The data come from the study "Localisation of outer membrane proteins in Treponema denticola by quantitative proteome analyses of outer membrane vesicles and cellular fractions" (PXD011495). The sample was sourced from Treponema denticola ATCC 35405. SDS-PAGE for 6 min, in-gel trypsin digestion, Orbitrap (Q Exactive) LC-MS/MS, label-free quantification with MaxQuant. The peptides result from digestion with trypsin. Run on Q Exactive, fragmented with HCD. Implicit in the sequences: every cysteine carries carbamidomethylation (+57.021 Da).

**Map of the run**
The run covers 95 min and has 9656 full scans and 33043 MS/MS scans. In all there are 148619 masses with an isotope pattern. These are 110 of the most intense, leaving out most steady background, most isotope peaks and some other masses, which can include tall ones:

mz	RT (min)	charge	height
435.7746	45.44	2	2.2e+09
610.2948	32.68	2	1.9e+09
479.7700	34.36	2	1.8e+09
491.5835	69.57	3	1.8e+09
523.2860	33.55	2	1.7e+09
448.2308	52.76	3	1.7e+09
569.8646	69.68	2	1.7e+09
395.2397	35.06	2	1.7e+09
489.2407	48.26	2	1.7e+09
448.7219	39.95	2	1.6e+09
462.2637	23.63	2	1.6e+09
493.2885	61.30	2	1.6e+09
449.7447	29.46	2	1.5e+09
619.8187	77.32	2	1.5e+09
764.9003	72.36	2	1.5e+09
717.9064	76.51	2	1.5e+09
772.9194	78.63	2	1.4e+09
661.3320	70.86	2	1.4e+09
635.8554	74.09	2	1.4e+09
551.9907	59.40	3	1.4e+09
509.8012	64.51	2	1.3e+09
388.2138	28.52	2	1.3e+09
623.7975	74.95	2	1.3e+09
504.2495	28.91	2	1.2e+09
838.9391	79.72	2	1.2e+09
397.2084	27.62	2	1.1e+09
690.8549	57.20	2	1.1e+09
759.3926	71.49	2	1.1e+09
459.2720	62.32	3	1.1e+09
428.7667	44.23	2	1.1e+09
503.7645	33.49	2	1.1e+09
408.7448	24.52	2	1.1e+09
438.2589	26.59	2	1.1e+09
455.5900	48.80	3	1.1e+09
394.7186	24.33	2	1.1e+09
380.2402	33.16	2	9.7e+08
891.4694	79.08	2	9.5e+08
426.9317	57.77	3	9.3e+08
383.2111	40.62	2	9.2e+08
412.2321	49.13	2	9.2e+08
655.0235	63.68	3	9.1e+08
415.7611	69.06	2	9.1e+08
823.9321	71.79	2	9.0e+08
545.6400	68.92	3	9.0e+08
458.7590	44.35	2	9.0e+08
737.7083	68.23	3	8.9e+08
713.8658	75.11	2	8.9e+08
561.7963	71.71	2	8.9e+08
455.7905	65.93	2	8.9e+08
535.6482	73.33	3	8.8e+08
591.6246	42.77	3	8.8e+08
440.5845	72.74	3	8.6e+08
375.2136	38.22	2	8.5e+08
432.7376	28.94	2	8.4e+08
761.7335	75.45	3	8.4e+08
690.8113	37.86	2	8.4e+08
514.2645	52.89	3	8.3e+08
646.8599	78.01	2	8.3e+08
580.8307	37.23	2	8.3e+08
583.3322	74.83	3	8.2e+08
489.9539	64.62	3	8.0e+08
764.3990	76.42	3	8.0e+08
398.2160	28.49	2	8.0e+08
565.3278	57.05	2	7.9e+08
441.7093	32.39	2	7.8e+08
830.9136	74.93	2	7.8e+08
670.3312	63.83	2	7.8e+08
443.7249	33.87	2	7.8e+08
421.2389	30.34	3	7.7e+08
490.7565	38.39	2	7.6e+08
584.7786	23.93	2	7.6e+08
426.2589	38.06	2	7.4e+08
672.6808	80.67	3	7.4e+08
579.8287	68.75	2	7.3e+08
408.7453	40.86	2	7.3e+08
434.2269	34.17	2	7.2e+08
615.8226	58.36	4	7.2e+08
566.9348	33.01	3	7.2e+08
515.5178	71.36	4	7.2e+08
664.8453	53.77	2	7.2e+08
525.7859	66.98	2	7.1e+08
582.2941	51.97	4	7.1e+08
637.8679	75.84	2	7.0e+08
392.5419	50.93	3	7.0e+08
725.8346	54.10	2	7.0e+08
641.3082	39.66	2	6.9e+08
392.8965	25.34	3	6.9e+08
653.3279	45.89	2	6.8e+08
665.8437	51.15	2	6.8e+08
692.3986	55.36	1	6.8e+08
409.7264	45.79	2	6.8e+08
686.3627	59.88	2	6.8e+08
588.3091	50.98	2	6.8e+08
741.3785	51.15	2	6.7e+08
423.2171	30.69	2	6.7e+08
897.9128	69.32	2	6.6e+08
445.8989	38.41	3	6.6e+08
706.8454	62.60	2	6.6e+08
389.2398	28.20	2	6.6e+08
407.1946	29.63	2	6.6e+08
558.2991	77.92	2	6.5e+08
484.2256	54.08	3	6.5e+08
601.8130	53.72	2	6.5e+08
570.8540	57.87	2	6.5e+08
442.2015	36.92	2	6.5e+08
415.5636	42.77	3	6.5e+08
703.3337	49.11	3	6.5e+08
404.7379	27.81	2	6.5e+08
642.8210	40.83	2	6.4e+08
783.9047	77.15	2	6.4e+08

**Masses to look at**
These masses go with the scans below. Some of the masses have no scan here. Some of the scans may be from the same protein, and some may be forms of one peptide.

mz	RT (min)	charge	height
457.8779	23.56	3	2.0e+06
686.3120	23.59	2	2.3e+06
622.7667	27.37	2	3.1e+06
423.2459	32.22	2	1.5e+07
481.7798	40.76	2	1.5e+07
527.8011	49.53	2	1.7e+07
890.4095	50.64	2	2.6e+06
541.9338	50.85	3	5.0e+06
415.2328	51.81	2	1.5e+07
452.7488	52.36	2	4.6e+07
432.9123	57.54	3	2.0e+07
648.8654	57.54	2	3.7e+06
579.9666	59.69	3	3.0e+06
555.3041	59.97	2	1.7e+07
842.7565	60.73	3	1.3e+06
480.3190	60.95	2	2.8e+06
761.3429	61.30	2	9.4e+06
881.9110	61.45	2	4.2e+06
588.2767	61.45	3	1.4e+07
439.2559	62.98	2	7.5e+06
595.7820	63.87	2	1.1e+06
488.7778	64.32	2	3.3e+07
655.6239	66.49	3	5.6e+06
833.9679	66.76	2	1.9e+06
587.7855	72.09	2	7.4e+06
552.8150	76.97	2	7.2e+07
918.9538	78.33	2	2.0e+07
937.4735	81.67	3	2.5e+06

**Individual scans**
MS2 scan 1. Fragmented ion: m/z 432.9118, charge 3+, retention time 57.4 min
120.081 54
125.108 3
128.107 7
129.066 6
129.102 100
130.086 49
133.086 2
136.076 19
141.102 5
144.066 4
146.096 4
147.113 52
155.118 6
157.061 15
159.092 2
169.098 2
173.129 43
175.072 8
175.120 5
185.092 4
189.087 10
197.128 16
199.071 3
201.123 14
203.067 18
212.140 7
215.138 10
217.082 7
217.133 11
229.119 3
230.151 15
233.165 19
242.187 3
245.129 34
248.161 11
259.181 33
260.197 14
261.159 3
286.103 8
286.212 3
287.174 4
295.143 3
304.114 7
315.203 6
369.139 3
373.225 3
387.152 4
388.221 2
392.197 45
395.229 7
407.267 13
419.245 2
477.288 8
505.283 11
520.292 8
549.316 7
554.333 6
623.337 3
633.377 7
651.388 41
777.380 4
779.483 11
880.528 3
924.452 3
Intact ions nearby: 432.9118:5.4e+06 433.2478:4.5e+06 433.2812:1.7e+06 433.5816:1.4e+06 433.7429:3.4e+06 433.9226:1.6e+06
Sequence: LSDTTKPFFLK
Certainty: secure
Runners-up: none in contention
Annotation:
147.113 → y1+
260.197 → y2+
407.267 → y3+
554.333 → y4+
651.388 → y5+
779.483 → y6+
880.528 → y7+
201.123 → b2+
129.102 → y1-H2O+
130.086 → y1-NH3+
242.187 → y2-H2O+
173.129 → a2+
286.103 → SDT-H2O internal
304.114 → SDT internal
373.225 → KPF internal
392.197 → PFF internal
505.283 → PFFL internal
520.292 → KPFF internal
120.081 → immonium F

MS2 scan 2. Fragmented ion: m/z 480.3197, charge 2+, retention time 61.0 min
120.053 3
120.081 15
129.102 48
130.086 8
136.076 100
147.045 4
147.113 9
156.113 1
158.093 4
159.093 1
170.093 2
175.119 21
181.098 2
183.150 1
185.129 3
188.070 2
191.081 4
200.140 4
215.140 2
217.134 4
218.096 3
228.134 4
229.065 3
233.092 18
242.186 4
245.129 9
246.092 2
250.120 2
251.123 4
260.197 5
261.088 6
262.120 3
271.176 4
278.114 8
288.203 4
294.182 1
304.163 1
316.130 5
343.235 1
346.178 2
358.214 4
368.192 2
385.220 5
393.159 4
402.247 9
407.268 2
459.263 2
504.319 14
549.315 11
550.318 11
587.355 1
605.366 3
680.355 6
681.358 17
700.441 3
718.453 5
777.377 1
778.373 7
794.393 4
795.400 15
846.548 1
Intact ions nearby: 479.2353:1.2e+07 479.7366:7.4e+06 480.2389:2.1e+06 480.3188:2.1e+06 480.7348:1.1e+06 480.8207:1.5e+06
Sequence: IKLTPFLK
Certainty: secure
Runners-up: none in contention
Annotation:
147.113 → y1+
260.197 → y2+
407.268 → y3+
504.319 → y4+
605.366 → y5+
718.453 → y6+
846.548 → y7+
242.186 → b2+
700.441 → b6+
129.102 → y1-H2O+
130.086 → y1-NH3+
587.355 → y5-H2O+
294.182 → y5-H2O++
120.081 → immonium F

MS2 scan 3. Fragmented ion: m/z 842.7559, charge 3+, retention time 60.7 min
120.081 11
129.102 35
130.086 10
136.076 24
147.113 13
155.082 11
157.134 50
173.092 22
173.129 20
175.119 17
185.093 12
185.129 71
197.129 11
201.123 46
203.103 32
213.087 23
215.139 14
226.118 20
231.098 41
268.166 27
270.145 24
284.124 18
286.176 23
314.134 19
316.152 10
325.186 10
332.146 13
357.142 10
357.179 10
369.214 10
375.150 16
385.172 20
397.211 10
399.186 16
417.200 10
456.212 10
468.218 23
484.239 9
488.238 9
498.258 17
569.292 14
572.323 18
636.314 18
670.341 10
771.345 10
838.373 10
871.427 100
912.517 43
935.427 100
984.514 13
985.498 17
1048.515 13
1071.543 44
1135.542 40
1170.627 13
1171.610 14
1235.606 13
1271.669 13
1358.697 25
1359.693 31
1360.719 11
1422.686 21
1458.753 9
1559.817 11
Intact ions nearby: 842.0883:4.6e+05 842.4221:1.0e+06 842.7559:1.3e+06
Sequence: unidentified

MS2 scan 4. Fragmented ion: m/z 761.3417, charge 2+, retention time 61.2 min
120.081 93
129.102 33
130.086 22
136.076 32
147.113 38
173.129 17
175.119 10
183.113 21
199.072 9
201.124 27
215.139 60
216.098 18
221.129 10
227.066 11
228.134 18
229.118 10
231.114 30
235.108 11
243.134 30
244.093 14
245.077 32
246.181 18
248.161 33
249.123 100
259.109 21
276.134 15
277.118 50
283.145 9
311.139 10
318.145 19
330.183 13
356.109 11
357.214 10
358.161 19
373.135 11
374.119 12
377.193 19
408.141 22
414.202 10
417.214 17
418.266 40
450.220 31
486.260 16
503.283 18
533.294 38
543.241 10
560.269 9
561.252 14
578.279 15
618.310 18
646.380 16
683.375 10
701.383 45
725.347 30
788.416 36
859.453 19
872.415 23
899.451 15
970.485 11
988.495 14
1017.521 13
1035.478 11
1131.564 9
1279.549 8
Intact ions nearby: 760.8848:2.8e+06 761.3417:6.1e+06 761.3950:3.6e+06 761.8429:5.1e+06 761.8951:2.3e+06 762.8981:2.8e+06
Sequence: IEDEYFFQSDTK
Certainty: secure
Runners-up: none in contention
Annotation:
147.113 → y1+
248.161 → y2+
450.220 → y4+
578.279 → y5+
725.347 → y6+
872.415 → y7+
1035.478 → y8+
1279.549 → y10+
243.134 → b2+
358.161 → b3+
129.102 → y1-H2O+
130.086 → y1-NH3+
560.269 → y5-H2O+
561.252 → y5-NH3+
215.139 → a2+
356.109 → EDE-H2O internal
374.119 → EDE internal
408.141 → DEY internal
120.081 → immonium F
136.076 → immonium Y

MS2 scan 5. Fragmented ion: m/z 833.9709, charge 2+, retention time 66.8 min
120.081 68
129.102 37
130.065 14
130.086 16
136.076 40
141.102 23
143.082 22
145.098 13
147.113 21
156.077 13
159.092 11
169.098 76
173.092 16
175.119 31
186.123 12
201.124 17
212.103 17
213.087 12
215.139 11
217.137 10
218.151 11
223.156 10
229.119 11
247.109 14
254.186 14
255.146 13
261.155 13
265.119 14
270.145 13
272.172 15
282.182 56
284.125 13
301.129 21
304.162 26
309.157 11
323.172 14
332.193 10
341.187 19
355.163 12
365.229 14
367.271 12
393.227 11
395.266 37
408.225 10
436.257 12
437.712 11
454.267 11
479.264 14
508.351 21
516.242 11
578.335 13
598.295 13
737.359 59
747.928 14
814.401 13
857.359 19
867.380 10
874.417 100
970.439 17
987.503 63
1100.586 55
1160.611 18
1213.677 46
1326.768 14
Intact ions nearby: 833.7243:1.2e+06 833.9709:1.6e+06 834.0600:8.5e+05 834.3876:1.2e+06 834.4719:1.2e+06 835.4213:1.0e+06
Sequence: TAPAILLIHGYTGSPR
Certainty: secure
Runners-up: none in contention
Annotation:
175.119 → y1+
272.172 → y2+
737.359 → y7+
874.417 → y8+
437.712 → y8++
987.503 → y9+
1100.586 → y10+
1213.677 → y11+
1326.768 → y12+
747.928 → y14++
173.092 → b2+
270.145 → b3+
341.187 → b4+
454.267 → b5+
255.146 → y2-NH3+
323.172 → b4-H2O+
436.257 → b5-H2O+
145.098 → a2+
282.182 → PAI internal
395.266 → PAIL internal
508.351 → PAILL internal
136.076 → immonium Y

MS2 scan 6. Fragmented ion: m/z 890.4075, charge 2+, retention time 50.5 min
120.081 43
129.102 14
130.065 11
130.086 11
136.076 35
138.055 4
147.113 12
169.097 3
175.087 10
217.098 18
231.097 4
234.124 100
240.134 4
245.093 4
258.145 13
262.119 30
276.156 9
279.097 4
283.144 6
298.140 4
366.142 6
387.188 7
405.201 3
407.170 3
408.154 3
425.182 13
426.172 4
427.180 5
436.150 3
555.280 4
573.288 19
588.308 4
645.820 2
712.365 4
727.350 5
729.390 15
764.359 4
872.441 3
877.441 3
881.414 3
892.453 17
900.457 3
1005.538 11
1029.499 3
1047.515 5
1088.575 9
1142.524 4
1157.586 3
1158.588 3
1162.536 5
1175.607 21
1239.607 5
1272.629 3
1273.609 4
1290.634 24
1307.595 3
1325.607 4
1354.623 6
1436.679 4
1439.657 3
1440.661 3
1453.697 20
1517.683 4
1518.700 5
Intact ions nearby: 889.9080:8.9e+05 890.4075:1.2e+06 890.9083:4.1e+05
Sequence: NFYDSM[+15.9949]LYRPAEEK via the M+1 peak
Certainty: secure
Runners-up: none in contention
Annotation:
147.113 → y1+
276.156 → y2+
405.201 → y3+
573.288 → y5+
729.390 → y6+
892.453 → y7+
1005.538 → y8+
1239.607 → y10+
1354.623 → y11+
1517.683 → y12+
262.119 → b2+
425.182 → b3+
129.102 → y1-H2O+
130.086 → y1-NH3+
258.145 → y2-H2O+
387.188 → y3-H2O+
555.280 → y5-H2O+
712.365 → y6-NH3+
1088.575 → y9-CH4SO+
1175.607 → y10-CH4SO+
1290.634 → y11-CH4SO+
1453.697 → y12-CH4SO+
245.093 → b2-NH3+
407.170 → b3-H2O+
408.154 → b3-NH3+
1142.524 → b9-CH4SO+
1439.657 → b12-CH4SO+
234.124 → a2+
169.097 → PA internal
279.097 → YD internal
298.140 → PAE internal
427.180 → PAEE internal
120.081 → immonium F
136.076 → immonium Y
1440.661 → b12-CH4SO+ M+1
1518.700 → y12+ M+1

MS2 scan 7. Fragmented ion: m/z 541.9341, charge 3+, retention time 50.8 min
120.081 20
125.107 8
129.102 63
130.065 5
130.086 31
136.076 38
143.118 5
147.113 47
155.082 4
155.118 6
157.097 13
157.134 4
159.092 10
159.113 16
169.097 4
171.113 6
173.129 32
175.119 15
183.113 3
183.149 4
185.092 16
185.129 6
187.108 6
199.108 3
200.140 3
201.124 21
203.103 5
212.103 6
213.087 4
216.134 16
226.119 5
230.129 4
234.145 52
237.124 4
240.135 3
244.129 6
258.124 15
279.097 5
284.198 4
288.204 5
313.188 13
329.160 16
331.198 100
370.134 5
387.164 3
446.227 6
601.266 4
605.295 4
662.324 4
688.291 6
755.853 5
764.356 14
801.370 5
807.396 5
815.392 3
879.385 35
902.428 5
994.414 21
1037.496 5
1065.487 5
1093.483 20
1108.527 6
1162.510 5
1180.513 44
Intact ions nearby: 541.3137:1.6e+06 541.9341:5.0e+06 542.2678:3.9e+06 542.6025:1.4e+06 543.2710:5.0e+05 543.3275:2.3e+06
Sequence: LSVDDRDLTYDPSK
Certainty: secure
Runners-up: none in contention
Annotation:
147.113 → y1+
234.145 → y2+
331.198 → y3+
446.227 → y4+
605.295 → y10++
755.853 → y13++
201.124 → b2+
801.370 → b7+
129.102 → y1-H2O+
130.086 → y1-NH3+
216.134 → y2-H2O+
313.188 → y3-H2O+
157.097 → y3-H2O++
183.113 → b2-H2O+
173.129 → a2+
159.113 → SV-CO internal
169.097 → SV-H2O internal
185.092 → PS internal
187.108 → SV internal
213.087 → DP internal
279.097 → YD internal
387.164 → DDR internal
136.076 → immonium Y

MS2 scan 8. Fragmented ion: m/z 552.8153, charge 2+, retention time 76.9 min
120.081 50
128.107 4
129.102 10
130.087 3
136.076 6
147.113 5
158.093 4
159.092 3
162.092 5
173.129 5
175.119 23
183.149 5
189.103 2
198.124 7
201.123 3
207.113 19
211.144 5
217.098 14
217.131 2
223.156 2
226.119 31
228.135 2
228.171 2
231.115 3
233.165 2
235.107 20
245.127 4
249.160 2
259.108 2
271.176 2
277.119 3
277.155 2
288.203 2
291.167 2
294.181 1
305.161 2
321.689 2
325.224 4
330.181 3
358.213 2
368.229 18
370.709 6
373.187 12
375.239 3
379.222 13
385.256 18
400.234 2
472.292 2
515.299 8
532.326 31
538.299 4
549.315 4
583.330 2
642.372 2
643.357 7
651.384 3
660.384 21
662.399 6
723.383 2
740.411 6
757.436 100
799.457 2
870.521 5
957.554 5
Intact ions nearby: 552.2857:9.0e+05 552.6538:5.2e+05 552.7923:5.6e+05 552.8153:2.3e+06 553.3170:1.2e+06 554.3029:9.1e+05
Sequence: FSIPQFPLR
Certainty: secure
Runners-up: none in contention
Annotation:
175.119 → y1+
288.203 → y2+
385.256 → y3+
532.326 → y4+
660.384 → y5+
757.436 → y6+
379.222 → y6++
870.521 → y7+
957.554 → y8+
235.107 → b2+
158.093 → y1-NH3+
271.176 → y2-NH3+
368.229 → y3-NH3+
515.299 → y4-NH3+
643.357 → y5-NH3+
740.411 → y6-NH3+
370.709 → y6-NH3++
217.098 → b2-H2O+
330.181 → b3-H2O+
207.113 → a2+
173.129 → SI-CO internal
183.149 → IP-CO internal
198.124 → PQ-CO internal
201.123 → SI internal
211.144 → IP internal
226.119 → PQ internal
245.127 → FP internal
358.213 → FPL internal
373.187 → PQF internal
120.081 → immonium F

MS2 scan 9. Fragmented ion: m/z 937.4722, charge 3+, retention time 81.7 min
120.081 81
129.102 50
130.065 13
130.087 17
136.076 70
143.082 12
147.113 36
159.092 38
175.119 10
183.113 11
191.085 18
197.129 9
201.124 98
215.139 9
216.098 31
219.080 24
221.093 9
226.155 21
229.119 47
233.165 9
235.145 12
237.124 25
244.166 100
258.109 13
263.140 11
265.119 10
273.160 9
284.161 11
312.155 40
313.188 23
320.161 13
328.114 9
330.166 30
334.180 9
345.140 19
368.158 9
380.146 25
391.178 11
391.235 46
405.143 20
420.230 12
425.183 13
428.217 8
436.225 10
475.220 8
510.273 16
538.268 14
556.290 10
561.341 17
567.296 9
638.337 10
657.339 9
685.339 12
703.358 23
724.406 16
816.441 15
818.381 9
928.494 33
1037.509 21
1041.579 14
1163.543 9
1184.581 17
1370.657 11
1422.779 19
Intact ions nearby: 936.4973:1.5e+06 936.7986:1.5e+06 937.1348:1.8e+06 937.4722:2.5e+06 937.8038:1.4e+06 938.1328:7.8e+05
Sequence: DLTYDPSKGWFLSQEIGFYGLFPK via the M+2 peak
Certainty: probable
Runners-up: none in contention
Annotation:
147.113 → y1+
244.166 → y2+
391.235 → y3+
561.341 → y5+
724.406 → y6+
928.494 → y8+
1041.579 → y9+
229.119 → b2+
330.166 → b3+
1163.543 → b10+
129.102 → y1-H2O+
130.087 → y1-NH3+
226.155 → y2-H2O+
312.155 → b3-H2O+
475.220 → b4-H2O+
201.124 → a2+
197.129 → LT-H2O internal
215.139 → LT internal
216.098 → SQ internal
221.093 → YG internal
237.124 → TY-CO internal
258.109 → QE internal
265.119 → TY internal
313.188 → PSK internal
334.180 → YGL internal
345.140 → SQE internal
368.158 → GFY internal
380.146 → TYD internal
391.178 → GWF internal
425.183 → GFYG internal
428.217 → DPSK internal
556.290 → PSKGW internal
703.358 → PSKGWF internal
120.081 → immonium F
136.076 → immonium Y
159.092 → immonium W

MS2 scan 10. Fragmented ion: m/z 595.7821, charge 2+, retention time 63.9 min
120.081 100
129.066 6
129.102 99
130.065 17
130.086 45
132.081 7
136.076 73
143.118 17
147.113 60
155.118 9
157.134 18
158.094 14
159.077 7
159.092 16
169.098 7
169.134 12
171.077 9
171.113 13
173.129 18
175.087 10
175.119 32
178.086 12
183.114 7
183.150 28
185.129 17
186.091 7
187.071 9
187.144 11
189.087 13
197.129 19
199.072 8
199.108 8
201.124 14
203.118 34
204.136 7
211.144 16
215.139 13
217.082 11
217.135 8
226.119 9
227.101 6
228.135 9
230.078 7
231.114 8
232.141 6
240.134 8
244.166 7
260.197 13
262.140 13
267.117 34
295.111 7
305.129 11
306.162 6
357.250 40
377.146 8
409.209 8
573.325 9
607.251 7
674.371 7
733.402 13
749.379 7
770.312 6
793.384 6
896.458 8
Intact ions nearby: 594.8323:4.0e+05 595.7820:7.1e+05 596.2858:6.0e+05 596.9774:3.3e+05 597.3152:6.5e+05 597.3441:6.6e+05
Sequence: M[+15.9949]FFDNYPIK
Certainty: secure
Runners-up: none in contention
Annotation:
147.113 → y1+
260.197 → y2+
357.250 → y3+
749.379 → y6+
896.458 → y7+
295.111 → b2+
129.102 → y1-H2O+
130.086 → y1-NH3+
231.114 → b2-CH4SO+
607.251 → b5-CH4SO+
770.312 → b6-CH4SO+
267.117 → a2+
377.146 → FDN internal
120.081 → immonium F
136.076 → immonium Y

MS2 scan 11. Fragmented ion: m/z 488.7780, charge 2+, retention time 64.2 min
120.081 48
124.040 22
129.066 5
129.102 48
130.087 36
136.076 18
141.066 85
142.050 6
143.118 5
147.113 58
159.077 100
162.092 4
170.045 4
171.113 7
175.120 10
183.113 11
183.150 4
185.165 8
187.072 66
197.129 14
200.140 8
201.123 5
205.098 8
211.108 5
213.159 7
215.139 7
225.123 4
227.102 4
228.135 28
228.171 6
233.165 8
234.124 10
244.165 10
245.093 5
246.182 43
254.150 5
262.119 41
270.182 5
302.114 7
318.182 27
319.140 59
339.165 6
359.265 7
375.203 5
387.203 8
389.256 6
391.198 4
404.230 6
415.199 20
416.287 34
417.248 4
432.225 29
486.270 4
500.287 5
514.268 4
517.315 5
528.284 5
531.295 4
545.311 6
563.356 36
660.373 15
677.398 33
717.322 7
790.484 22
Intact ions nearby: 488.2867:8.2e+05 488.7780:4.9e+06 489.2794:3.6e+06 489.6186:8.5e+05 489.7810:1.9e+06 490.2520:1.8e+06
Sequence: GELNFGLVK
Certainty: secure
Runners-up: none in contention
Annotation:
147.113 → y1+
246.182 → y2+
359.265 → y3+
416.287 → y4+
563.356 → y5+
677.398 → y6+
790.484 → y7+
187.072 → b2+
129.102 → y1-H2O+
130.087 → y1-NH3+
228.171 → y2-H2O+
660.373 → y6-NH3+
159.077 → a2+
143.118 → GL-CO internal
171.113 → GL internal
185.165 → LV-CO internal
200.140 → LN-CO internal
205.098 → FG internal
213.159 → LV internal
228.135 → LN internal
234.124 → NF-CO internal
262.119 → NF internal
270.182 → GLV internal
318.182 → FGL internal
319.140 → NFG internal
375.203 → LNF internal
417.248 → FGLV internal
432.225 → LNFG internal
120.081 → immonium F

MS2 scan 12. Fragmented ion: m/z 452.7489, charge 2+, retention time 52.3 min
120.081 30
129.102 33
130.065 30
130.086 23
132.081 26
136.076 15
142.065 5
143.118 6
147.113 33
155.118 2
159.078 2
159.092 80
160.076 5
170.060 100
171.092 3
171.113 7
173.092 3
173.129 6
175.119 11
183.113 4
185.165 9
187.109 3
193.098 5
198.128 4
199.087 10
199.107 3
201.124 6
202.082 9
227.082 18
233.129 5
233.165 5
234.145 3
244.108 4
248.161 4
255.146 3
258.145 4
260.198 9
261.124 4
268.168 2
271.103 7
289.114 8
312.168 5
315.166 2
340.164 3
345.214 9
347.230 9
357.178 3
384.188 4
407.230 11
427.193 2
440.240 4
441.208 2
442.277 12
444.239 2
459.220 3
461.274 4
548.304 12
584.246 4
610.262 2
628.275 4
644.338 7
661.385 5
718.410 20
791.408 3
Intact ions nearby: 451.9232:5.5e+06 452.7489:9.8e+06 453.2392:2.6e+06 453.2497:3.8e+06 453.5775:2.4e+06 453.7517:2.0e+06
Sequence: WGLSNSLK
Certainty: secure
Runners-up: none in contention
Annotation:
147.113 → y1+
260.198 → y2+
347.230 → y3+
461.274 → y4+
548.304 → y5+
661.385 → y6+
718.410 → y7+
244.108 → b2+
129.102 → y1-H2O+
130.086 → y1-NH3+
628.275 → b6-NH3+
444.239 → precursor-NH3++
258.145 → GLS internal
271.103 → SNS-H2O internal
289.114 → SNS internal
315.166 → LSN internal
159.092 → immonium W

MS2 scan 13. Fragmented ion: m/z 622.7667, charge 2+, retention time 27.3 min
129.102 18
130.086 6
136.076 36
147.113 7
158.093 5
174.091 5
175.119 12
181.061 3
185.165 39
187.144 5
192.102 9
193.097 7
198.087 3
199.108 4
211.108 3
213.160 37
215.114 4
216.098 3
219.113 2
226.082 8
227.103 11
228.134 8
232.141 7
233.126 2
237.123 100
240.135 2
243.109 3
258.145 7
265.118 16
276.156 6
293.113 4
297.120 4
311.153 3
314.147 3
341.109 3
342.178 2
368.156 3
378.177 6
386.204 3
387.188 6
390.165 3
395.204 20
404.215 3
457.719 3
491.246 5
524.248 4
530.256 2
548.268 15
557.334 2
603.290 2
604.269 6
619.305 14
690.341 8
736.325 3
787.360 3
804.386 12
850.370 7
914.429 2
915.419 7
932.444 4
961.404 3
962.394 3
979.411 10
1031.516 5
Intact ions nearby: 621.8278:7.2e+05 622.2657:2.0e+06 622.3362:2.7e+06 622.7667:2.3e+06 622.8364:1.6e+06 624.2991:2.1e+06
Sequence: TYENDPEYGR via the M+1 peak
Certainty: secure
Runners-up: none in contention
Annotation:
175.119 → y1+
232.141 → y2+
395.204 → y3+
524.248 → y4+
311.153 → y5++
736.325 → y6+
850.370 → y7+
979.411 → y8+
265.118 → b2+
158.093 → y1-NH3+
215.114 → y2-NH3+
378.177 → y3-NH3+
603.290 → y5-H2O+
604.269 → y5-NH3+
961.404 → y8-H2O+
962.394 → y8-NH3+
237.123 → a2+
199.108 → PE-CO internal
227.103 → PE internal
293.113 → YE internal
390.165 → PEY internal
136.076 → immonium Y

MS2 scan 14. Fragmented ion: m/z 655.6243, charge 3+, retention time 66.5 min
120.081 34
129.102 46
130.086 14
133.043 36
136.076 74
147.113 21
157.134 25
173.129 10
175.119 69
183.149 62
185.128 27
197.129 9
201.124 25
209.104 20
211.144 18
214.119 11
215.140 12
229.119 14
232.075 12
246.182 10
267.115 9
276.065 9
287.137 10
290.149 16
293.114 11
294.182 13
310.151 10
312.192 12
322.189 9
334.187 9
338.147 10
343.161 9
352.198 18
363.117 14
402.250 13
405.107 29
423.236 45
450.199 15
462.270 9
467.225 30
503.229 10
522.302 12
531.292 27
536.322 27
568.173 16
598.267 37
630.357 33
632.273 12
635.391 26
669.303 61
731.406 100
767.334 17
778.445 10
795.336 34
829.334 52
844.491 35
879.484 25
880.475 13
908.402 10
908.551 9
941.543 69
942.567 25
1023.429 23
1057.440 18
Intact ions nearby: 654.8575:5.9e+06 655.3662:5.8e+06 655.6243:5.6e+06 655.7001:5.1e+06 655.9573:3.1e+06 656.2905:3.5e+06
Sequence: KVCDEYIDLCAMYER
Certainty: secure
Runners-up: none in contention
Annotation:
175.119 → y1+
467.225 → y3+
598.267 → y4+
669.303 → y5+
829.334 → y6+
1057.440 → y8+
503.229 → b4+
632.273 → b5+
795.336 → b6+
287.137 → y2-NH3+
450.199 → y3-NH3+
211.144 → b2-NH3+
363.117 → CAM internal
405.107 → CDE internal
568.173 → CDEY internal
133.043 → immonium C(cam)
136.076 → immonium Y

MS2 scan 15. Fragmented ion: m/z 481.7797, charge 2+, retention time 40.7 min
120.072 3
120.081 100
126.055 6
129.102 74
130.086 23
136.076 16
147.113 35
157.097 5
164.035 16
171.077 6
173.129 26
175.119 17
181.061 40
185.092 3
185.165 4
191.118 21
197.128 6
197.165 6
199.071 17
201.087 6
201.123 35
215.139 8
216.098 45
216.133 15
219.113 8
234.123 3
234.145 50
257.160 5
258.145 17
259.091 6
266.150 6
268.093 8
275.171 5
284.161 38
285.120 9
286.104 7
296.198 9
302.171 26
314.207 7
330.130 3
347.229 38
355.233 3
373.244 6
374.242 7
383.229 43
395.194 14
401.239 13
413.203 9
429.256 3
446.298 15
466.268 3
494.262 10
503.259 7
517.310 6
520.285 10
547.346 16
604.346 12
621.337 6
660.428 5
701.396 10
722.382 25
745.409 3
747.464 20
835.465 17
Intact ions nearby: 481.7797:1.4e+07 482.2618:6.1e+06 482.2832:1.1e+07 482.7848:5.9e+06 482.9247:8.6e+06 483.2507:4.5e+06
Sequence: SQSLTVLSK
Certainty: secure
Runners-up: none in contention
Annotation:
147.113 → y1+
234.145 → y2+
347.229 → y3+
446.298 → y4+
547.346 → y5+
660.428 → y6+
747.464 → y7+
216.098 → b2+
129.102 → y1-H2O+
130.086 → y1-NH3+
216.133 → y2-H2O+
215.139 → y4-NH3++
429.256 → y8-H2O++
199.071 → b2-NH3+
285.120 → b3-H2O+
286.104 → b3-NH3+
284.161 → SLT-H2O internal
296.198 → LTV-H2O internal
302.171 → SLT internal
314.207 → LTV internal
401.239 → SLTV internal

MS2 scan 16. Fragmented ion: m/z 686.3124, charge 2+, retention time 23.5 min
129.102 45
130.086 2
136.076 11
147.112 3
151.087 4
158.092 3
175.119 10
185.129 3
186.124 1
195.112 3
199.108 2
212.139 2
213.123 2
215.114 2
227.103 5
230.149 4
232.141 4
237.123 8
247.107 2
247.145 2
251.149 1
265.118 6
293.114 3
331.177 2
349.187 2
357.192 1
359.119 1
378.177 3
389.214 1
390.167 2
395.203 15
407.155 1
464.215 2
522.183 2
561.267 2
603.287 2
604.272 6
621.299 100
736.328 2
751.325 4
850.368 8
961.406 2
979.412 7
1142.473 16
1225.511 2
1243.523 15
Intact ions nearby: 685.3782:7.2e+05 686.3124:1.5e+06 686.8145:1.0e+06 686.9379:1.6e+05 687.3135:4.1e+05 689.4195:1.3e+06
Sequence: KTYENDPEYGR
Certainty: secure
Runners-up: none in contention
Annotation:
175.119 → y1+
232.141 → y2+
395.203 → y3+
621.299 → y5+
736.328 → y6+
850.368 → y7+
979.412 → y8+
1142.473 → y9+
1243.523 → y10+
230.149 → b2+
751.325 → b6+
158.092 → y1-NH3+
215.114 → y2-NH3+
378.177 → y3-NH3+
603.287 → y5-H2O+
604.272 → y5-NH3+
961.406 → y8-H2O+
1225.511 → y10-H2O+
212.139 → b2-H2O+
213.123 → b2-NH3+
199.108 → PE-CO internal
227.103 → PE internal
237.123 → TY-CO internal
247.107 → TY-H2O internal
265.118 → TY internal
293.114 → YE internal
359.119 → END internal
390.167 → PEY internal
407.155 → YEN internal
522.183 → YEND internal
136.076 → immonium Y

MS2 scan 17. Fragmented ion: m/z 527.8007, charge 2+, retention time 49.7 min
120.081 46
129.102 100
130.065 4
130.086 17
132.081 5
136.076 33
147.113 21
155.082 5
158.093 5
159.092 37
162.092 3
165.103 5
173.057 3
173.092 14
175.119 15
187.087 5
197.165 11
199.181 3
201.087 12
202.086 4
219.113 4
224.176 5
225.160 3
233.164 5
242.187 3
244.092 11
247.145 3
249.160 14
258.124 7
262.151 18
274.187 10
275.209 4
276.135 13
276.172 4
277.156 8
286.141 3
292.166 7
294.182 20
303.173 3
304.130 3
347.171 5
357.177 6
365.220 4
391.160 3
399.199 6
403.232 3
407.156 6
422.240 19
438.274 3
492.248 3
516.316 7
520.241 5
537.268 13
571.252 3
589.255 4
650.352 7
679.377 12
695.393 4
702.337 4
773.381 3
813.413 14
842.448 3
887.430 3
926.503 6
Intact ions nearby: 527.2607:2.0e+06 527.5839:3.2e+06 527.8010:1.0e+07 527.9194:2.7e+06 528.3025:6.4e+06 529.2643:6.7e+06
Sequence: KLYIDGAFK
Certainty: secure
Runners-up: none in contention
Annotation:
147.113 → y1+
294.182 → y2+
365.220 → y3+
422.240 → y4+
537.268 → y5+
650.352 → y6+
813.413 → y7+
926.503 → y8+
242.187 → b2+
129.102 → y1-H2O+
130.086 → y1-NH3+
276.172 → y2-H2O+
277.156 → y2-NH3+
520.241 → y5-NH3+
224.176 → b2-H2O+
225.160 → b2-NH3+
244.092 → DGA internal
276.135 → GAF internal
286.141 → IDG internal
357.177 → IDGA internal
391.160 → DGAF internal
120.081 → immonium F
136.076 → immonium Y

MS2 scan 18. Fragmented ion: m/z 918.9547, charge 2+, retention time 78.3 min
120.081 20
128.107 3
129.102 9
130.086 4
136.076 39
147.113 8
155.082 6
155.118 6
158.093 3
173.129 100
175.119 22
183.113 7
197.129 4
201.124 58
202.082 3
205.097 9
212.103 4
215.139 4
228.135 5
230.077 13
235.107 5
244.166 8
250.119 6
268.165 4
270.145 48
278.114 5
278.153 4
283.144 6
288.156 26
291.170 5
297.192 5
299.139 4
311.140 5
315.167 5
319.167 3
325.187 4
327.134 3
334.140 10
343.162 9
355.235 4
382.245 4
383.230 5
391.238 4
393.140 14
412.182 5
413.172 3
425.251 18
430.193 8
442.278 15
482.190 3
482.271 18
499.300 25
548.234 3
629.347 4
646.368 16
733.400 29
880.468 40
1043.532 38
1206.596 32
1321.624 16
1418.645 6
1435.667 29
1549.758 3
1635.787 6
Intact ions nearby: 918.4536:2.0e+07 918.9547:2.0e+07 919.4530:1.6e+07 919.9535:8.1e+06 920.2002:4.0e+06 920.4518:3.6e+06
Sequence: SLSINDYYFSFGPGLR via the M+1 peak
Certainty: secure
Runners-up: none in contention
Annotation:
175.119 → y1+
442.278 → y4+
499.300 → y5+
646.368 → y6+
733.400 → y7+
880.468 → y8+
1043.532 → y9+
1206.596 → y10+
1321.624 → y11+
1435.667 → y12+
1635.787 → y14+
201.124 → b2+
288.156 → b3+
158.093 → y1-NH3+
425.251 → y4-NH3+
482.271 → y5-NH3+
629.347 → y6-NH3+
1418.645 → y12-NH3+
183.113 → b2-H2O+
270.145 → b3-H2O+
383.230 → b4-H2O+
173.129 → a2+
155.082 → GP internal
202.082 → ND-CO internal
205.097 → FG internal
212.103 → GPG internal
228.135 → IN internal
230.077 → ND internal
235.107 → FS internal
268.165 → PGL internal
283.144 → YF-CO internal
299.139 → YY-CO internal
311.140 → YF internal
315.167 → SIN internal
325.187 → GPGL internal
327.134 → YY internal
343.162 → IND internal
393.140 → NDY internal
430.193 → SIND internal
120.081 → immonium F
136.076 → immonium Y

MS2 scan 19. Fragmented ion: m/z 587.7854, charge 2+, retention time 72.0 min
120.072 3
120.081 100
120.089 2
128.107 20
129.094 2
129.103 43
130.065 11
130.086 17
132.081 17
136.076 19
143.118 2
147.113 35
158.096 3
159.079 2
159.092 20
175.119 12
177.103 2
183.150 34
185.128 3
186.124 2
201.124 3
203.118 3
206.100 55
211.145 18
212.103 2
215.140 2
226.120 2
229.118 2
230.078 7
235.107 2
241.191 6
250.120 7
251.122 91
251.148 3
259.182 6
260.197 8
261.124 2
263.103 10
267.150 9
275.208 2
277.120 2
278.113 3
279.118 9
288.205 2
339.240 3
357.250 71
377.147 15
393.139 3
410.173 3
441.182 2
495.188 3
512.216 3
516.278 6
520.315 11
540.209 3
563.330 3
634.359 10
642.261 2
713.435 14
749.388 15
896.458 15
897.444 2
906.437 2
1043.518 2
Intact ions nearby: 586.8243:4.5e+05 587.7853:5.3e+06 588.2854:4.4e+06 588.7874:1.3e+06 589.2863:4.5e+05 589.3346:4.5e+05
Compared with scan 10, this peptide measures about 15.99 Da lighter. Shared peaks include scan 10's y1+, y2+, y3+, y6+ and y7+. Moved by the same mass: that scan's b2+ to 279.118.
Sequence: MFFDNYPIK
Certainty: secure
Runners-up: none in contention
Annotation:
147.113 → y1+
260.197 → y2+
357.250 → y3+
520.315 → y4+
634.359 → y5+
749.388 → y6+
896.458 → y7+
1043.518 → y8+
279.118 → b2+
129.103 → y1-H2O+
130.086 → y1-NH3+
339.240 → y3-H2O+
251.122 → a2+
183.150 → PI-CO internal
211.145 → PI internal
230.078 → DN internal
235.107 → FD-CO internal
250.120 → NY-CO internal
261.124 → YP internal
263.103 → FD internal
278.113 → NY internal
377.147 → FDN internal
393.139 → DNY internal
410.173 → FFD internal
540.209 → FDNY internal
120.081 → immonium F
136.076 → immonium Y

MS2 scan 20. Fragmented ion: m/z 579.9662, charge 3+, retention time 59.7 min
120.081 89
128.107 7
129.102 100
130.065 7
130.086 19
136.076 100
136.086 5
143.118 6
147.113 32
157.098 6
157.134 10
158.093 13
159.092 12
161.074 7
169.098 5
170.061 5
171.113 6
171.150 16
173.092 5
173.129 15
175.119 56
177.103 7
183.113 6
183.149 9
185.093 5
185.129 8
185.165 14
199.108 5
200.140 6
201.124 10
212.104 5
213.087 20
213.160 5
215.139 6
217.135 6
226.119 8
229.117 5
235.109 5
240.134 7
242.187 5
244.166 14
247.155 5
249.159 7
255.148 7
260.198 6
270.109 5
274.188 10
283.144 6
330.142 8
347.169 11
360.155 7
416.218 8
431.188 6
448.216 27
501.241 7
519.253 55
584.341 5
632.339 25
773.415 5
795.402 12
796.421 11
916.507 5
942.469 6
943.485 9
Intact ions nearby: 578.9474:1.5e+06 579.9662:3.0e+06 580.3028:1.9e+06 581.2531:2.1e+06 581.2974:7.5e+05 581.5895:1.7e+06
Sequence: LKEVNPDFYLATGDR
Certainty: secure
Runners-up: none in contention
Annotation:
175.119 → y1+
347.169 → y3+
448.216 → y4+
519.253 → y5+
632.339 → y6+
795.402 → y7+
942.469 → y8+
242.187 → b2+
584.341 → b5+
796.421 → b7+
943.485 → b8+
158.093 → y1-NH3+
330.142 → y3-NH3+
431.188 → y4-NH3+
501.241 → y5-H2O+
157.134 → LA-CO internal
173.092 → AT internal
185.093 → PD-CO internal
185.129 → LA internal
201.124 → EV-CO internal
212.104 → NP internal
213.087 → PD internal
229.117 → EV internal
360.155 → PDF internal
120.081 → immonium F
136.076 → immonium Y

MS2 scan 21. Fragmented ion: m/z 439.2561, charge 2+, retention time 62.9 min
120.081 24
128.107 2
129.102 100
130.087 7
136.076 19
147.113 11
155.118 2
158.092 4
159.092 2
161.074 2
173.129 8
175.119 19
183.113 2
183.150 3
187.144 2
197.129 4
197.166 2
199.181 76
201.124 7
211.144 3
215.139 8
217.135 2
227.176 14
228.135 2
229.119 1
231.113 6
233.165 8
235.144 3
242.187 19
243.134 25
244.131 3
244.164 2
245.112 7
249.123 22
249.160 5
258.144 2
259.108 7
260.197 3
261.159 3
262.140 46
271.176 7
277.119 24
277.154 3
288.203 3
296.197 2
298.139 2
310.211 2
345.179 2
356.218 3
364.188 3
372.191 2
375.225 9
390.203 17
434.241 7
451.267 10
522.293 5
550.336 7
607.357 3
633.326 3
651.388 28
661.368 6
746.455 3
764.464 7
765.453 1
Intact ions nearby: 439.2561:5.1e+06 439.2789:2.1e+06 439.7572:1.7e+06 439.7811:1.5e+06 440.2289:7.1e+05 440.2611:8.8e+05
Sequence: IIEFLKD
Certainty: outside chance
Runners-up: none in contention
Annotation:
262.140 → y2+
375.225 → y3+
522.293 → y4+
227.176 → b2+
356.218 → b3+
244.131 → y2-H2O+
245.112 → y2-NH3+
633.326 → y5-H2O+
199.181 → a2+
372.191 → IEF-H2O internal
390.203 → IEF internal
120.081 → immonium F

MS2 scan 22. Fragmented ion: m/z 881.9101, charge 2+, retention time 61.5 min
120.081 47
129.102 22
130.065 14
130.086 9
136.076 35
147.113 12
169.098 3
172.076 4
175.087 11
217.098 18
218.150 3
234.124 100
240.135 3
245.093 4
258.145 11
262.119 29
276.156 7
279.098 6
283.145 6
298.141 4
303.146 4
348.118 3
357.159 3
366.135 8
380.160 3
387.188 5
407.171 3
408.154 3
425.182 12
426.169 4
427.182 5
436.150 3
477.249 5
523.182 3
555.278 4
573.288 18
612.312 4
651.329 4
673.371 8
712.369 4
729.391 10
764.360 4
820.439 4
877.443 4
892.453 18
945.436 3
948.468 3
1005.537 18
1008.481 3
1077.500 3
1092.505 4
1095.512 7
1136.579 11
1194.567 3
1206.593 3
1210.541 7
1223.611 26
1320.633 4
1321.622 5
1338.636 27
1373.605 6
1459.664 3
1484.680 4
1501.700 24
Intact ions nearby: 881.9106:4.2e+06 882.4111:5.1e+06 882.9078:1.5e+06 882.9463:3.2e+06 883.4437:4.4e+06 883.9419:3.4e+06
Sequence: NFYDSMLYRPAEEK
Certainty: secure
Runners-up: none in contention
Annotation:
147.113 → y1+
276.156 → y2+
573.288 → y5+
729.391 → y6+
892.453 → y7+
1005.537 → y8+
1136.579 → y9+
1223.611 → y10+
612.312 → y10++
1338.636 → y11+
1501.700 → y12+
262.119 → b2+
425.182 → b3+
129.102 → y1-H2O+
130.086 → y1-NH3+
258.145 → y2-H2O+
387.188 → y3-H2O+
555.278 → y5-H2O+
712.369 → y6-NH3+
1206.593 → y10-NH3+
1320.633 → y11-H2O+
1321.622 → y11-NH3+
1484.680 → y12-NH3+
245.093 → b2-NH3+
407.171 → b3-H2O+
408.154 → b3-NH3+
523.182 → b4-NH3+
234.124 → a2+
169.098 → PA internal
279.098 → YD internal
298.141 → PAE internal
426.169 → FYD internal
427.182 → PAEE internal
120.081 → immonium F
136.076 → immonium Y

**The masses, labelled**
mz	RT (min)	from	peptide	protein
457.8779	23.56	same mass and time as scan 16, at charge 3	KTYENDPEYGR	Carboxylesterase, putative (Q73RA4)
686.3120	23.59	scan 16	KTYENDPEYGR	Carboxylesterase, putative (Q73RA4)
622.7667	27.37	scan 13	TYENDPEYGR via the M+1 peak	Carboxylesterase, putative (Q73RA4)
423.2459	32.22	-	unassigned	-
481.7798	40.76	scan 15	SQSLTVLSK	Carboxylesterase, putative (Q73RA4)
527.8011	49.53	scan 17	KLYIDGAFK	Outer membrane protein assembly factor BamA (Q73JH4)
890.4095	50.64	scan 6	NFYDSM[+15.9949]LYRPAEEK via the M+1 peak	Outer membrane protein assembly factor BamA (Q73JH4)
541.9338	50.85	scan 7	LSVDDRDLTYDPSK	Outer membrane protein assembly factor BamA (Q73JH4)
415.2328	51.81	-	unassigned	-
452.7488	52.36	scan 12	WGLSNSLK	Outer membrane protein assembly factor BamA (Q73JH4)
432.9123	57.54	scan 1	LSDTTKPFFLK	Carboxylesterase, putative (Q73RA4)
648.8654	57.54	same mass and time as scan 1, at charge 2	LSDTTKPFFLK	Carboxylesterase, putative (Q73RA4)
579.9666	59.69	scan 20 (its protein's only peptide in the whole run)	LKEVNPDFYLATGDR	Iron compound ABC transporter, periplasmic iron compound-binding protein (Q73NH2) (rests on one peptide)
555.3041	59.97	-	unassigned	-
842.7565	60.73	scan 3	unassigned	-
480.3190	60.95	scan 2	IKLTPFLK	Carboxylesterase, putative (Q73RA4)
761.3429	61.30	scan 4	IEDEYFFQSDTK	Outer membrane protein assembly factor BamA (Q73JH4)
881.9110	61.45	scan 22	NFYDSMLYRPAEEK	Outer membrane protein assembly factor BamA (Q73JH4)
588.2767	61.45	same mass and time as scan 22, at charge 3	NFYDSMLYRPAEEK	Outer membrane protein assembly factor BamA (Q73JH4)
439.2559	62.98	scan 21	IIEFLKD (only a guess)	Carboxylesterase, putative (Q73RA4), if the peptide is right
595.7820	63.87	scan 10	M[+15.9949]FFDNYPIK	Carboxylesterase, putative (Q73RA4)
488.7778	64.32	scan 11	GELNFGLVK	Outer membrane protein assembly factor BamA (Q73JH4)
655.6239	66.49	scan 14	KVCDEYIDLCAMYER	Carboxylesterase, putative (Q73RA4)
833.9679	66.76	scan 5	TAPAILLIHGYTGSPR	Carboxylesterase, putative (Q73RA4)
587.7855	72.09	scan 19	MFFDNYPIK	Carboxylesterase, putative (Q73RA4)
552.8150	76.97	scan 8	FSIPQFPLR	Outer membrane protein assembly factor BamA (Q73JH4)
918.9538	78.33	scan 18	SLSINDYYFSFGPGLR via the M+1 peak	Outer membrane protein assembly factor BamA (Q73JH4)
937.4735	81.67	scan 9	DLTYDPSKGWFLSQEIGFYGLFPK via the M+2 peak	Outer membrane protein assembly factor BamA (Q73JH4)

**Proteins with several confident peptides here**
- Scans 1, 2, 5, 10, 13, 14, 15, 16 and 19: 8 peptides of Carboxylesterase, putative (TDE_0187, Q73RA4). These scans cover residues 1-20, 24-39, 81-95, 134-141, 152-162 and 195-203 of its 255 residues. Scan 21 may belong here too.
- Scans 4, 6, 7, 8, 9, 11, 12, 17, 18 and 22: 9 peptides of Outer membrane protein assembly factor BamA (TDE_2601, Q73JH4). These scans cover residues 574-596, 604-611, 614-655, 699-707 and 759-783 of its 818 residues.